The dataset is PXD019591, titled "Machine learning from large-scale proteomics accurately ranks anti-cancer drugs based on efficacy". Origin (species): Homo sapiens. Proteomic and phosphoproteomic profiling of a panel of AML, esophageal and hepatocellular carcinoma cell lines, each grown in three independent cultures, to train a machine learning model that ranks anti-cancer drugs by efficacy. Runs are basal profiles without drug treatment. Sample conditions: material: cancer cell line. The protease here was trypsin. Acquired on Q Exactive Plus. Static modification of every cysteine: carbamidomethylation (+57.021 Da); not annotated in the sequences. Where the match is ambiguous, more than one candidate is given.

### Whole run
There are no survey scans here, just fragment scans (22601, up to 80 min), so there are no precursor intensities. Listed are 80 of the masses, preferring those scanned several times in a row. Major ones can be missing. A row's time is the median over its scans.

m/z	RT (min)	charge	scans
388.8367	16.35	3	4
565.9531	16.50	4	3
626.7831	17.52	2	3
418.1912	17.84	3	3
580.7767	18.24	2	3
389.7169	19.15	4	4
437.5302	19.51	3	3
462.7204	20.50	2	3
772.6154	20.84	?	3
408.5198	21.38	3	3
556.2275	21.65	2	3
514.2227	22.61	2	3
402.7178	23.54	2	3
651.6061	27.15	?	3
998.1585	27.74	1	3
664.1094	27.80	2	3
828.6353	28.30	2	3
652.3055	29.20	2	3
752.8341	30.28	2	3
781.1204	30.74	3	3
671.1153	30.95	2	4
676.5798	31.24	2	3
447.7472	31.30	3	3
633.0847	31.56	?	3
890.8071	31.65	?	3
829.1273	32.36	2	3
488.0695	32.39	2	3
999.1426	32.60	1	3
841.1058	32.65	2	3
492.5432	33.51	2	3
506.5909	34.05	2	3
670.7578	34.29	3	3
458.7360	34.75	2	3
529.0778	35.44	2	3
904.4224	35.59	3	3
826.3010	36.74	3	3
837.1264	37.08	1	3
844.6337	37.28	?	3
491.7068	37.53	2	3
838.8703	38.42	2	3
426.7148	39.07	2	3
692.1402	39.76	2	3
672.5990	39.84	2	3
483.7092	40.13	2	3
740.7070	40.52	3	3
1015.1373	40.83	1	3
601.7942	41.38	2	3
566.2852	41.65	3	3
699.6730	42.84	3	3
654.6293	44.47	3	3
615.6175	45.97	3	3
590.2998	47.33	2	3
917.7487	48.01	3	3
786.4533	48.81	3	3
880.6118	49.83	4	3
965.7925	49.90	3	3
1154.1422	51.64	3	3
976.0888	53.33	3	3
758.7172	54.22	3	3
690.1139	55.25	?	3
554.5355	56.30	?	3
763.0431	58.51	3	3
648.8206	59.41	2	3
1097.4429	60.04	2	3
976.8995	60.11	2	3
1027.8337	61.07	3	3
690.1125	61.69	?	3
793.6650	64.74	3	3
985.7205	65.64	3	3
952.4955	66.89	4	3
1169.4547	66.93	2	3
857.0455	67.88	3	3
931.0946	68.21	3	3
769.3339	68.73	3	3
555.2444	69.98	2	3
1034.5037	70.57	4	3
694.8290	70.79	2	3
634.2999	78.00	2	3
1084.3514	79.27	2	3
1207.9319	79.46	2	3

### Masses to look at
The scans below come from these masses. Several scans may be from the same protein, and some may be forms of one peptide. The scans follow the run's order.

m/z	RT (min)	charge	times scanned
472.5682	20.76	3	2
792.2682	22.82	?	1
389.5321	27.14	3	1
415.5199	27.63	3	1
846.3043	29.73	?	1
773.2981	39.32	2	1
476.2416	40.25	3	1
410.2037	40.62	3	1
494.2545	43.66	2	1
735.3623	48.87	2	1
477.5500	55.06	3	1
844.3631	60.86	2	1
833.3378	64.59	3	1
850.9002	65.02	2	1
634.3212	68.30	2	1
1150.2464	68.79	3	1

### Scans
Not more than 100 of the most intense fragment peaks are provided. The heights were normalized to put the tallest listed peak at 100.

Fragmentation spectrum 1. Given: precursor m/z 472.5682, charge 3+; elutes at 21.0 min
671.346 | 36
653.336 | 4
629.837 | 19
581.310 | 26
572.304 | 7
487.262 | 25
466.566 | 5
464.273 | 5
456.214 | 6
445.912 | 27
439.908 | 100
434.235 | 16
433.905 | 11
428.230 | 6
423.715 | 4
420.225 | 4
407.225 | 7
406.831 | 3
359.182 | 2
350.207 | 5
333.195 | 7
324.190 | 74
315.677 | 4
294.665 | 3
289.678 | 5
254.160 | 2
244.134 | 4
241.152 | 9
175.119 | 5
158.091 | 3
Fragment assignments: 175.12 (y1 +R), 487.26 (y5), 244.13 (y5 2+), 671.35 (y7 +PS), 254.16 (b2 +RP), 241.15 (b4 2+ +AR), 289.68 (b5 2+ +P), 158.09 (y1-NH3), 653.34 (y7-H2O), 581.31 (y12-H3PO4 2+), 464.27 (b4-NH3), 324.19 (b6-H3PO4 2+), 456.21 (b8-H2O 2+), 572.30 (b12-H3PO4 2+), 439.91 (precursor-H3PO4 3+), 466.57 (precursor-H2O 3+)
Top candidate: RPARPS[Phospho]PSPTGGR
Estimated confidence: firm

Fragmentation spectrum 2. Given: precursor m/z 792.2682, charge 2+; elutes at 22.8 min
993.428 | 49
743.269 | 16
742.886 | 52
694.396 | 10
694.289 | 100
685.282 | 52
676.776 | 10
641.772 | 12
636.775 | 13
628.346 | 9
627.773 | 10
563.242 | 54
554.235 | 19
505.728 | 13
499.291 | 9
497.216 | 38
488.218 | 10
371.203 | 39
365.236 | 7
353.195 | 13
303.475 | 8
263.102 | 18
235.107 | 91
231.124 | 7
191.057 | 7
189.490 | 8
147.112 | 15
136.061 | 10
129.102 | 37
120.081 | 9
Fragment assignments: 147.11 (y1 +K), 371.20 (y3 +HS), 628.35 (y5 +EK), 263.10 (b2 +DF), 129.10 (y1-H2O), 353.20 (y3-H2O), 235.11 (a2), 120.08 (imm(F))
Top candidate: DFDS[Phospho]S[Phospho]EDEKHSK
Estimated confidence: good

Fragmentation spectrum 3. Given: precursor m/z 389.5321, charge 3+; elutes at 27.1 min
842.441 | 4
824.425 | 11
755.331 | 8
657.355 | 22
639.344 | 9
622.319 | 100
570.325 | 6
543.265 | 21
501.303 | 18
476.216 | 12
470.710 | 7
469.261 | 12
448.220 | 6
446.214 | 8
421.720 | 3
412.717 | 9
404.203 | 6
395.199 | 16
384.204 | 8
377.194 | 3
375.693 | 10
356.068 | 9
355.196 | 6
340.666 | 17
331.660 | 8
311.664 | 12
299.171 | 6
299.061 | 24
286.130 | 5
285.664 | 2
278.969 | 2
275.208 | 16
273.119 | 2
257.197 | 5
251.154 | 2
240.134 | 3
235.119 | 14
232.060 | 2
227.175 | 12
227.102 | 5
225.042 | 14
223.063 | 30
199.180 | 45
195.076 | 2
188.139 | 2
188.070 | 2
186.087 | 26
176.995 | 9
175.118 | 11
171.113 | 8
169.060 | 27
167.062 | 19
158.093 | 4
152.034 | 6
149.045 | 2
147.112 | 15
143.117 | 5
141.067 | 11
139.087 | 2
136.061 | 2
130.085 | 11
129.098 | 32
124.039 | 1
Fragment assignments: 147.11 (y1 +K), 275.21 (y2 +K), 501.30 (y4 +PE), 251.15 (y4 2+), 755.33 (y6 +SS[Phospho]), 470.71 (y8 2+ +GQ), 227.18 (b2 +IL), 130.09 (y1-NH3), 257.20 (y2-H2O), 570.33 (y5-H3PO4), 285.66 (y5-H3PO4 2+), 657.36 (y6-H3PO4), 842.44 (y8-H3PO4), 421.72 (y8-H3PO4 2+), 199.18 (a2), 273.12 (internal-GQS), 299.17 (internal-LGQ), 355.20 (internal-PEK)
Top candidate: ILGQSS[Phospho]PEKK
Estimated confidence: firm

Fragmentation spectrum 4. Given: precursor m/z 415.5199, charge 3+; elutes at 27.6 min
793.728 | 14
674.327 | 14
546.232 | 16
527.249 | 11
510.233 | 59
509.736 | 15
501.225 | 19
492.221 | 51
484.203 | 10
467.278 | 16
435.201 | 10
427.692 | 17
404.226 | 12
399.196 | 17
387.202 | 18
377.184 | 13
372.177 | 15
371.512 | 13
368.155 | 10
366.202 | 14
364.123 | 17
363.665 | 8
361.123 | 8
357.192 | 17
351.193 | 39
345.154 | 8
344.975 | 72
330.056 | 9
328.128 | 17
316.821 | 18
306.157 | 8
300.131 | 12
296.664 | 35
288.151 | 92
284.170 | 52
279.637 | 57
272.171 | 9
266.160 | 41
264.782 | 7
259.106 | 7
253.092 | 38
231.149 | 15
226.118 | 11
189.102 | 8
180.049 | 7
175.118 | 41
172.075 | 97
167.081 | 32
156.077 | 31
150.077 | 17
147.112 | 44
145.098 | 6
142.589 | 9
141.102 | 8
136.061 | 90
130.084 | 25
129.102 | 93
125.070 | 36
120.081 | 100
Fragment assignments: 147.11 (y1 +K), 284.17 (y2 +H), 142.59 (y2 2+), 399.20 (y3 +D), 527.25 (y4 +Q), 674.33 (y5 +F), 404.23 (b3 +KFQ), 129.10 (y1-H2O), 130.08 (y1-NH3), 266.16 (y2-H2O), 510.23 (y4-NH3), 372.18 (y6-H3PO4 2+), 509.74 (y8-H3PO4 2+), 387.20 (b3-NH3), 120.08 (imm(F))
Top candidate: KFQS[Phospho]FQDHK
Estimated confidence: firm

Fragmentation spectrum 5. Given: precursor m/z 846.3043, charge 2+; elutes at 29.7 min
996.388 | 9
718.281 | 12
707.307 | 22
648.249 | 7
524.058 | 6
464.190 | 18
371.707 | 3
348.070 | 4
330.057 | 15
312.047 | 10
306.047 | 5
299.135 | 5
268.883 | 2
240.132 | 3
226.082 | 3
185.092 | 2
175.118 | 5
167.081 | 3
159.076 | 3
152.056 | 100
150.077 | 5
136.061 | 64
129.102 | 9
Fragment assignments: 175.12 (y1 +R), 464.19 (y3 +CE), 707.31 (y6 +GSV), 996.39 (y8 +CE), 648.25 (y11 2+ +PDS), 159.08 (b2 +AS), 718.28 (y13-H3PO4 2+), 299.14 (b4-H3PO4)
Top candidate: ASAS[Phospho]PDSCEGSVCER
Estimated confidence: good

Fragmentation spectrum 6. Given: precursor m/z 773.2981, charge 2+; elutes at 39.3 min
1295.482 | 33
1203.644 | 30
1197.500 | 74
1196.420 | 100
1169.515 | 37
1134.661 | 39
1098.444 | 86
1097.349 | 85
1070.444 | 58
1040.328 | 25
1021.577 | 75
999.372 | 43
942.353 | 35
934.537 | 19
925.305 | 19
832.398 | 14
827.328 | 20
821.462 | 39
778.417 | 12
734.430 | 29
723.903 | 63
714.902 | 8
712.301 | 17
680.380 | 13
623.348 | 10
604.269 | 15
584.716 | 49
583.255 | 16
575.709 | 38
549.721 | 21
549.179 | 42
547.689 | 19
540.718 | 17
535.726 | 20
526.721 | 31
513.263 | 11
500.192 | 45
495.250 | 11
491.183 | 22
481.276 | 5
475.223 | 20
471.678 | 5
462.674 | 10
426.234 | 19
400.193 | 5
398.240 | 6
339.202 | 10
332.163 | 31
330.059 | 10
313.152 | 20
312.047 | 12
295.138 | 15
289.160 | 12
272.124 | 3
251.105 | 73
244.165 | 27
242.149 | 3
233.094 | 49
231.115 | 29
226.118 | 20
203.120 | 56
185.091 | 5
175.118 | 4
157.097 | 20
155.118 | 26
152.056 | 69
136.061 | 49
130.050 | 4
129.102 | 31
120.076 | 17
Fragment assignments: 251.11 (y2 +MT), 400.19 (b4), 925.31 (b8), 1040.33 (b9 +D), 1097.35 (b10 +G), 549.18 (b10 2+), 1196.42 (b11 +V), 1295.48 (b12 +V), 233.09 (y2-H2O), 332.16 (y3-H2O), 583.26 (b6-H3PO4), 712.30 (b7-H3PO4), 827.33 (b8-H3PO4), 942.35 (b9-H3PO4), 471.68 (b9-H3PO4 2+), 999.37 (b10-H3PO4), 500.19 (b10-H3PO4 2+), 1098.44 (b11-H3PO4), 549.72 (b11-H3PO4 2+), 1197.50 (b12-H3PO4), 129.10 (internal-GV-CO), 157.10 (internal-GV), 203.12 (internal-VM-CO), 231.12 (internal-VM), 272.12 (internal-DGV)
Top candidate: AGDRNS[Phospho]EDDGVVMT
Estimated confidence: firm

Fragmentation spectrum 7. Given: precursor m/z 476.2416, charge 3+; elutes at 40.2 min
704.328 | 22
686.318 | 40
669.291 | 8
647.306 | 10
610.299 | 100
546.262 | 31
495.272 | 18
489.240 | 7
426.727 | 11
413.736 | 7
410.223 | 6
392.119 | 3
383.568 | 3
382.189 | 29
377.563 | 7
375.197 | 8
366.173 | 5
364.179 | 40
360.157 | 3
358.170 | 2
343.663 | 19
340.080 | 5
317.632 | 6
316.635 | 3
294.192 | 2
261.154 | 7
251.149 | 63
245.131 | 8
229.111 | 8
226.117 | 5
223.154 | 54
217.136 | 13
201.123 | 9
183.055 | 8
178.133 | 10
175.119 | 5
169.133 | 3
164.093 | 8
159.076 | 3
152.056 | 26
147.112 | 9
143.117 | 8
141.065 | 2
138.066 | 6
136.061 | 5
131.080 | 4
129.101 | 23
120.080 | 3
Fragment assignments: 147.11 (y1 +K), 261.15 (y2 +N), 131.08 (y2 2+), 375.20 (y3 +N), 489.24 (y4 +N), 546.26 (y5 +G), 647.31 (y6 +T), 704.33 (y7 +G), 251.15 (b2 +HI), 382.19 (b3 +M), 495.27 (b4 +I), 610.30 (b5 +D), 129.10 (y1-H2O), 358.17 (y3-NH3), 686.32 (y7-H2O), 343.66 (y7-H2O 2+), 364.18 (b3-H2O), 223.15 (a2), 141.07 (internal-GT-H2O), 159.08 (internal-GT), 217.14 (internal-IM-CO), 245.13 (internal-IM), 360.16 (internal-MID)
Top candidate: HIMIDLGTGNNNK
Estimated confidence: firm

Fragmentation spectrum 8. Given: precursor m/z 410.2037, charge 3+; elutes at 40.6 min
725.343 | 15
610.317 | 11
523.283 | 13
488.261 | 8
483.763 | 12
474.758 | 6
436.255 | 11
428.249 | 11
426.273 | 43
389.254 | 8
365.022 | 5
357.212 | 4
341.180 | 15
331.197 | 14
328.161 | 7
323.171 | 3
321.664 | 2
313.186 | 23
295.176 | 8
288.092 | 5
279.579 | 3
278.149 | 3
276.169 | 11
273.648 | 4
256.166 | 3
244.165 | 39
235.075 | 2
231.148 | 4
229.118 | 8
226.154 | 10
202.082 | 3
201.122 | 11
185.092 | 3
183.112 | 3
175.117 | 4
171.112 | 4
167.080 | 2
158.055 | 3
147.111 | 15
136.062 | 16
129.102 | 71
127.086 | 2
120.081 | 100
Fragment assignments: 147.11 (y1 +K), 244.17 (y2 +P), 331.20 (y3 +S), 276.17 (b2 +FK), 389.25 (b3 +I), 129.10 (y1-H2O), 226.15 (y2-H2O), 313.19 (y3-H2O), 426.27 (y4-H2O), 167.08 (internal-SP-H2O), 183.11 (internal-IS-H2O), 185.09 (internal-SP), 201.12 (internal-IS), 229.12 (internal-ID), 357.21 (internal-KID), 120.08 (imm(F))
Top candidate: FKIDS[Phospho]NISPK
Estimated confidence: fair
Could also be: FKIDSNIS[Phospho]PK (speculative)
The peaks do not settle the modification site.

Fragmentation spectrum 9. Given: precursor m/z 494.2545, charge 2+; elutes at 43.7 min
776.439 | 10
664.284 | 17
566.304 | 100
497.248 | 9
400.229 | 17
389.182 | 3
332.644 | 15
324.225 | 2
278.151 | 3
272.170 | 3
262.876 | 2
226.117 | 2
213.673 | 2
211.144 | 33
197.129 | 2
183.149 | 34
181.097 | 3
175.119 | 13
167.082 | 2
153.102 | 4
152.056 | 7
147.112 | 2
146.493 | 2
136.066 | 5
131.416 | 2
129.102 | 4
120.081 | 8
Fragment assignments: 175.12 (y1 +R), 400.23 (y3 +PQ), 664.28 (y5 +PS[Phospho]), 332.64 (y5 2+), 389.18 (y6 2+ +I), 211.14 (b2 +LP), 324.23 (b3 +I), 566.30 (y5-H3PO4), 776.44 (y7-H3PO4), 183.15 (a2), 226.12 (internal-PQ)
Top candidate: LPIPS[Phospho]PQR
Estimated confidence: firm

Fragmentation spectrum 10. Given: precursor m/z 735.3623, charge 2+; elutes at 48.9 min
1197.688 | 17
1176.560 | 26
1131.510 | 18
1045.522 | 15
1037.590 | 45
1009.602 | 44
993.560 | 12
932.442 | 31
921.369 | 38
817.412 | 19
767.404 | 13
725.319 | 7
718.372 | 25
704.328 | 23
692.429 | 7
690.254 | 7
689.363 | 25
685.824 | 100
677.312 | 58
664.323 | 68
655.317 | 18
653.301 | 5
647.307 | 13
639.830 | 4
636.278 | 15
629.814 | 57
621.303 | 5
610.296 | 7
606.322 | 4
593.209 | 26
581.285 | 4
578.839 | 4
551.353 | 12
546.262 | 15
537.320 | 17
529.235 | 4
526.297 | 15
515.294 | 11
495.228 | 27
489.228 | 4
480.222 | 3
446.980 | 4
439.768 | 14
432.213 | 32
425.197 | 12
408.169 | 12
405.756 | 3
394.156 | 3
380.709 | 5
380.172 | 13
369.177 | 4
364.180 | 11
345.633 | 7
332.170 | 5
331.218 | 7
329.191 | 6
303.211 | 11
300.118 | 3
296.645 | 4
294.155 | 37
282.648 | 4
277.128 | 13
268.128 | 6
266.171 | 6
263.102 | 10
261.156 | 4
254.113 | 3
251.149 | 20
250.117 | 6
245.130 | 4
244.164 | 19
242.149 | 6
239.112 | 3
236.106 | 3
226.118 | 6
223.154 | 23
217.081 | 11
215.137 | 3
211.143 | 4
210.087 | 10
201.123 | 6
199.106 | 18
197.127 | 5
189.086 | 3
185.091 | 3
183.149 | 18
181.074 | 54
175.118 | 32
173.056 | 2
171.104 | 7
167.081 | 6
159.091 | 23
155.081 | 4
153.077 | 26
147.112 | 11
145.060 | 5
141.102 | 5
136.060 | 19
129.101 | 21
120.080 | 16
Relative to scan 7, the neutral mass is about 43.01 Da heavier. The peaks in common include that scan's y1, y2, y5, y6 and y7. Shifted by that mass: that scan's b2 to 294.16, b3 to 425.20, b5 to 653.30.
Fragment assignments: 147.11 (y1 +K), 261.16 (y2 +N), 546.26 (y5 +GNN), 647.31 (y6 +T), 704.33 (y7 +G), 817.41 (y8 +L), 932.44 (y9 +D), 1045.52 (y10 +I), 1176.56 (y11 +M), 181.07 (b1 +[Carbamyl]-H), 294.16 (b2 +I), 425.20 (b3 +M), 653.30 (b5 +ID), 129.10 (y1-H2O), 529.24 (y5-NH3), 153.08 (a1)
Top candidate: [Carbamyl]-HIMIDLGTGNNNK
Estimated confidence: good

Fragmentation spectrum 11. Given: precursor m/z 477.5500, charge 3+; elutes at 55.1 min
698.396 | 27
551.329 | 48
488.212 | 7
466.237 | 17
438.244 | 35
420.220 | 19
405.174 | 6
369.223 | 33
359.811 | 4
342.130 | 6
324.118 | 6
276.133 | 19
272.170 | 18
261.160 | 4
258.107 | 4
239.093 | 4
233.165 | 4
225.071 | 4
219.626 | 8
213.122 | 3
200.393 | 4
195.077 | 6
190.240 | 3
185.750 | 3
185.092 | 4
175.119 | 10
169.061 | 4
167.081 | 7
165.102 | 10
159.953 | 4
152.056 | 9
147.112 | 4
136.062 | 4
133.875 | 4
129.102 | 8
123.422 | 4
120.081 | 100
Fragment assignments: 175.12 (y1 +R), 272.17 (y2 +P), 369.22 (y3 +P), 276.13 (b2 +FQ), 405.17 (b3 +E), 438.24 (y4-H3PO4), 219.63 (y4-H3PO4 2+), 551.33 (y5-H3PO4), 698.40 (y6-H3PO4), 488.21 (b4-H2O), 233.17 (internal-FL-CO), 258.11 (internal-QE), 261.16 (internal-FL), 120.08 (imm(F))
Top candidate: FQETEFLS[Phospho]PPR
Estimated confidence: good

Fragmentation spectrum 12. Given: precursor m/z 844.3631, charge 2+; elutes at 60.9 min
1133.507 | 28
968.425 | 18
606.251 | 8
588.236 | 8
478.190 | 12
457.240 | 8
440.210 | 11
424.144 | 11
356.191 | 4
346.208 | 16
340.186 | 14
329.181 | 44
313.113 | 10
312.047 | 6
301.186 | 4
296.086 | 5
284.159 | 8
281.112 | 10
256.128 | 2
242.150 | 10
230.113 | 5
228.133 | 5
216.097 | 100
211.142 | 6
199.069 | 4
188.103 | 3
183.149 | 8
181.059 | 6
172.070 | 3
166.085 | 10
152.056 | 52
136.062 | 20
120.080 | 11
Fragment assignments: 166.09 (y1 +F), 281.11 (y2 +D), 216.10 (b2 +TN), 329.18 (b3 +L), 457.24 (b4 +Q), 478.19 (y4-H3PO4), 606.25 (y5-H3PO4), 1133.51 (y10-H3PO4), 199.07 (b2-NH3), 440.21 (b4-NH3), 188.10 (a2), 301.19 (a3), 183.15 (internal-PL-CO), 211.14 (internal-PL), 228.13 (internal-NL), 230.11 (internal-TQ), 242.15 (internal-LQ), 340.19 (internal-PLE), 356.19 (internal-NLQ), 120.08 (imm(F))
Top candidate: TNLQPLESTQS[Phospho]QDF
Estimated confidence: fair
Could also be: TNLQPLES[Phospho]TQSQDF (speculative); TNLQPLEST[Phospho]QSQDF (speculative)
The peaks do not settle the modification site.

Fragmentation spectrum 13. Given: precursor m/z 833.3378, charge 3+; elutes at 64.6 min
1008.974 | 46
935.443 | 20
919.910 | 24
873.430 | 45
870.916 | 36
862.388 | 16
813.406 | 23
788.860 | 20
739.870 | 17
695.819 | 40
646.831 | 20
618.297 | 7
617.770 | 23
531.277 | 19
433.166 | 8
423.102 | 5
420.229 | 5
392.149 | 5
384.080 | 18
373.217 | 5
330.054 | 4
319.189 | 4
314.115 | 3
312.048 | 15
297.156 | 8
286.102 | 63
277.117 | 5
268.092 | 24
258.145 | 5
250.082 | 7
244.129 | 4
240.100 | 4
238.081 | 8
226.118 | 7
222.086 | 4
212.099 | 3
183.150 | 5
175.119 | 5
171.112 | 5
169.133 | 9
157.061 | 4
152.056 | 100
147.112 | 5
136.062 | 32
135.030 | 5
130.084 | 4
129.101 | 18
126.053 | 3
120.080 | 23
Fragment assignments: 147.11 (y1 +K), 531.28 (y5), 873.43 (y9), 617.77 (y12 2+ +PPS[Phospho]), 695.82 (y13 2+ +R), 788.86 (y14 2+ +W), 862.39 (y15 2+ +F), 919.91 (y16 2+ +D), 384.08 (b3 +S[Phospho]SE), 129.10 (y1-H2O), 130.08 (y1-NH3), 258.15 (y2-H2O), 646.83 (y13-H3PO4 2+), 739.87 (y14-H3PO4 2+), 813.41 (y15-H3PO4 2+), 870.92 (y16-H3PO4 2+), 935.44 (y17-H3PO4 2+), 1008.97 (y18-H3PO4 2+), 157.06 (b2-H3PO4), 286.10 (b3-H3PO4), 433.17 (b4-H3PO4), 277.12 (internal-EF), 120.08 (imm(F))
Top candidate: S[Phospho]SEFEDFWRPPS[Phospho]PSASPASEK
Estimated confidence: tentative
Could also be: SS[Phospho]EFEDFWRPPS[Phospho]PSASPASEK (tentative)
The peaks do not settle the modification site.

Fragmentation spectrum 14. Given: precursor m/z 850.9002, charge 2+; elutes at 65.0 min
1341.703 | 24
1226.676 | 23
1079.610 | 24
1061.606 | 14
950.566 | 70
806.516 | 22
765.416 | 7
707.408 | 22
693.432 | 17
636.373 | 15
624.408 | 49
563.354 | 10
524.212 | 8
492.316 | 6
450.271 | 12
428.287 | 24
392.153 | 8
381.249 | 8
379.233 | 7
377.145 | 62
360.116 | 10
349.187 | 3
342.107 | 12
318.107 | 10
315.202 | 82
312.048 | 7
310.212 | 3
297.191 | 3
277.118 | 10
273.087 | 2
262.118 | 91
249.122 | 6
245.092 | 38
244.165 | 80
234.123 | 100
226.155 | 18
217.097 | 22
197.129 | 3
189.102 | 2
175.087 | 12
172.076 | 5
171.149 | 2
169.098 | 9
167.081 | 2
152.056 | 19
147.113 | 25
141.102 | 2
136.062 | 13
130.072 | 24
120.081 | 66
Fragment assignments: 147.11 (y1 +K), 244.17 (y2 +P), 315.20 (y3 +A), 428.29 (y4 +I), 624.41 (y6 +PV), 262.12 (b2 +NF), 377.15 (b3 +D), 524.21 (b4 +F), 226.16 (y2-H2O), 297.19 (y3-H2O), 693.43 (y7-H3PO4), 806.52 (y8-H3PO4), 950.57 (y10-H3PO4), 1079.61 (y11-H3PO4), 1226.68 (y12-H3PO4), 1341.70 (y13-H3PO4), 245.09 (b2-NH3), 360.12 (b3-NH3), 234.12 (a2), 141.10 (internal-AP-CO), 169.10 (internal-AP), 197.13 (internal-PV), 249.12 (internal-FE-CO), 277.12 (internal-FE), 310.21 (internal-PVI), 381.25 (internal-PVIA), 120.08 (imm(F))
Top candidate: NFDFEGSLS[Phospho]PVIAPK
Estimated confidence: firm

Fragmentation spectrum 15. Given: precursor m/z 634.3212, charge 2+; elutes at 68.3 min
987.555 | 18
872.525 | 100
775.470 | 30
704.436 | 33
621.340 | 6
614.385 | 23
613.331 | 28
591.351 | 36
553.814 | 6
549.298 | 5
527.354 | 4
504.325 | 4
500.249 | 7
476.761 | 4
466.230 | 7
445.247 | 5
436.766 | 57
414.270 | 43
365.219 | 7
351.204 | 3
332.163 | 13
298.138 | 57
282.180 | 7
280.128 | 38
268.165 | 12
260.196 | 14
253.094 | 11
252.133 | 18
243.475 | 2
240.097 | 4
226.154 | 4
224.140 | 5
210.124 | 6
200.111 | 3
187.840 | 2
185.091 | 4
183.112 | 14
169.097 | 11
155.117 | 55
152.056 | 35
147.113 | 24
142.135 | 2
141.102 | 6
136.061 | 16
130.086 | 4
Fragment assignments: 147.11 (y1 +K), 260.20 (y2 +I), 504.33 (y4 +ML), 591.35 (y5 +S), 704.44 (y6 +L), 775.47 (y7 +A), 872.53 (y8 +P), 436.77 (y8 2+), 987.56 (y9 +D), 130.09 (y1-NH3), 183.11 (b2-H3PO4), 298.14 (b3-H3PO4), 466.23 (b5-H3PO4), 253.09 (a2), 141.10 (internal-PA-CO), 169.10 (internal-PA), 282.18 (internal-PAL), 332.16 (internal-LSM), 445.25 (internal-LSML), 500.25 (internal-PALSM)
Top candidate: S[Phospho]IDPALSMLIK
Estimated confidence: firm

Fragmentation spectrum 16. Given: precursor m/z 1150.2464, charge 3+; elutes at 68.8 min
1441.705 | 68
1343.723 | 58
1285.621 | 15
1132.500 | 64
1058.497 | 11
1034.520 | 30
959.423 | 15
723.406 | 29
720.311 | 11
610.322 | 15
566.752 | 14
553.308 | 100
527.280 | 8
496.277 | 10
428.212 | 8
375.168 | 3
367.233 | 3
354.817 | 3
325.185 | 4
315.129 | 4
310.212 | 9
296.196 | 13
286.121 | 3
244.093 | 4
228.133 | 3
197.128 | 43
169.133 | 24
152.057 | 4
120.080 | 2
Fragment assignments: 553.31 (y5), 720.31 (y6 +S[Phospho]), 1132.50 (y10), 566.75 (y10 2+), 1441.71 (y13 +PVI), 375.17 (b4), 959.42 (b9), 1058.50 (b10 +V), 1285.62 (b12 +VQ), 1034.52 (y10-H3PO4), 1343.72 (y13-H3PO4), 286.12 (b3-H2O), 169.13 (internal-PV-CO), 197.13 (internal-PV), 228.13 (internal-VQ), 244.09 (internal-NE), 296.20 (internal-PVV), 310.21 (internal-IPV), 315.13 (internal-AEN), 325.19 (internal-VQP), 367.23 (internal-PVVA), 428.21 (internal-AENI), 496.28 (internal-PVVAE), 610.32 (internal-PVVAEN)
Top candidate: ATMAQNENVVVQPVVAENIPVIPLSDS[Phospho]PPPSR
Estimated confidence: good

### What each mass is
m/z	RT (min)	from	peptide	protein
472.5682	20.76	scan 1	RPARPS[Phospho]PSPTGGR	CCDC61
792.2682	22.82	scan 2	DFDS[Phospho]S[Phospho]EDEKHSK	ATRX
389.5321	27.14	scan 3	ILGQSS[Phospho]PEKK	ARID4A
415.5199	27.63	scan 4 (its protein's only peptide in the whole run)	KFQS[Phospho]FQDHK	FRG1 (rests on one peptide)
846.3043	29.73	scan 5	ASAS[Phospho]PDSCEGSVCER	GFI1
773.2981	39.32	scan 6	AGDRNS[Phospho]EDDGVVMT	AATF
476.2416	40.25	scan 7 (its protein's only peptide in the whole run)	HIMIDLGTGNNNK	TXNL4A (rests on one peptide)
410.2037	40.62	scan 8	FKIDS[Phospho]NISPK (site uncertain)	ESF1
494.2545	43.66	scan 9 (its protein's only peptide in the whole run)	LPIPS[Phospho]PQR	HIRA (rests on one peptide)
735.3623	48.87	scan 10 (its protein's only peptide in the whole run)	[Carbamyl]-HIMIDLGTGNNNK	TXNL4A (rests on one peptide)
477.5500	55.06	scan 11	FQETEFLS[Phospho]PPR	TMPO
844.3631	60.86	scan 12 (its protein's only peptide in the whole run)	TNLQPLESTQS[Phospho]QDF (site uncertain)	GINS2 (rests on one peptide)
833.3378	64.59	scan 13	S[Phospho]SEFEDFWRPPS[Phospho]PSASPASEK (site uncertain)	GFI1
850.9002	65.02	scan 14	NFDFEGSLS[Phospho]PVIAPK	ANAPC1
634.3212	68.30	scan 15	S[Phospho]IDPALSMLIK	ESF1
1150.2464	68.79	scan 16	ATMAQNENVVVQPVVAENIPVIPLSDS[Phospho]PPPSR	NKTR

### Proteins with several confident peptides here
- Scans 5 and 13: 2 peptides of Zinc finger protein Gfi-1 (GFI1, Q99684). These scans cover residues 68-103 of its 422 residues.
- Scans 8 and 15: 2 peptides of ESF1 homolog (ESF1, Q9H501). These scans cover residues 146-155 and 823-833 of its 851 residues.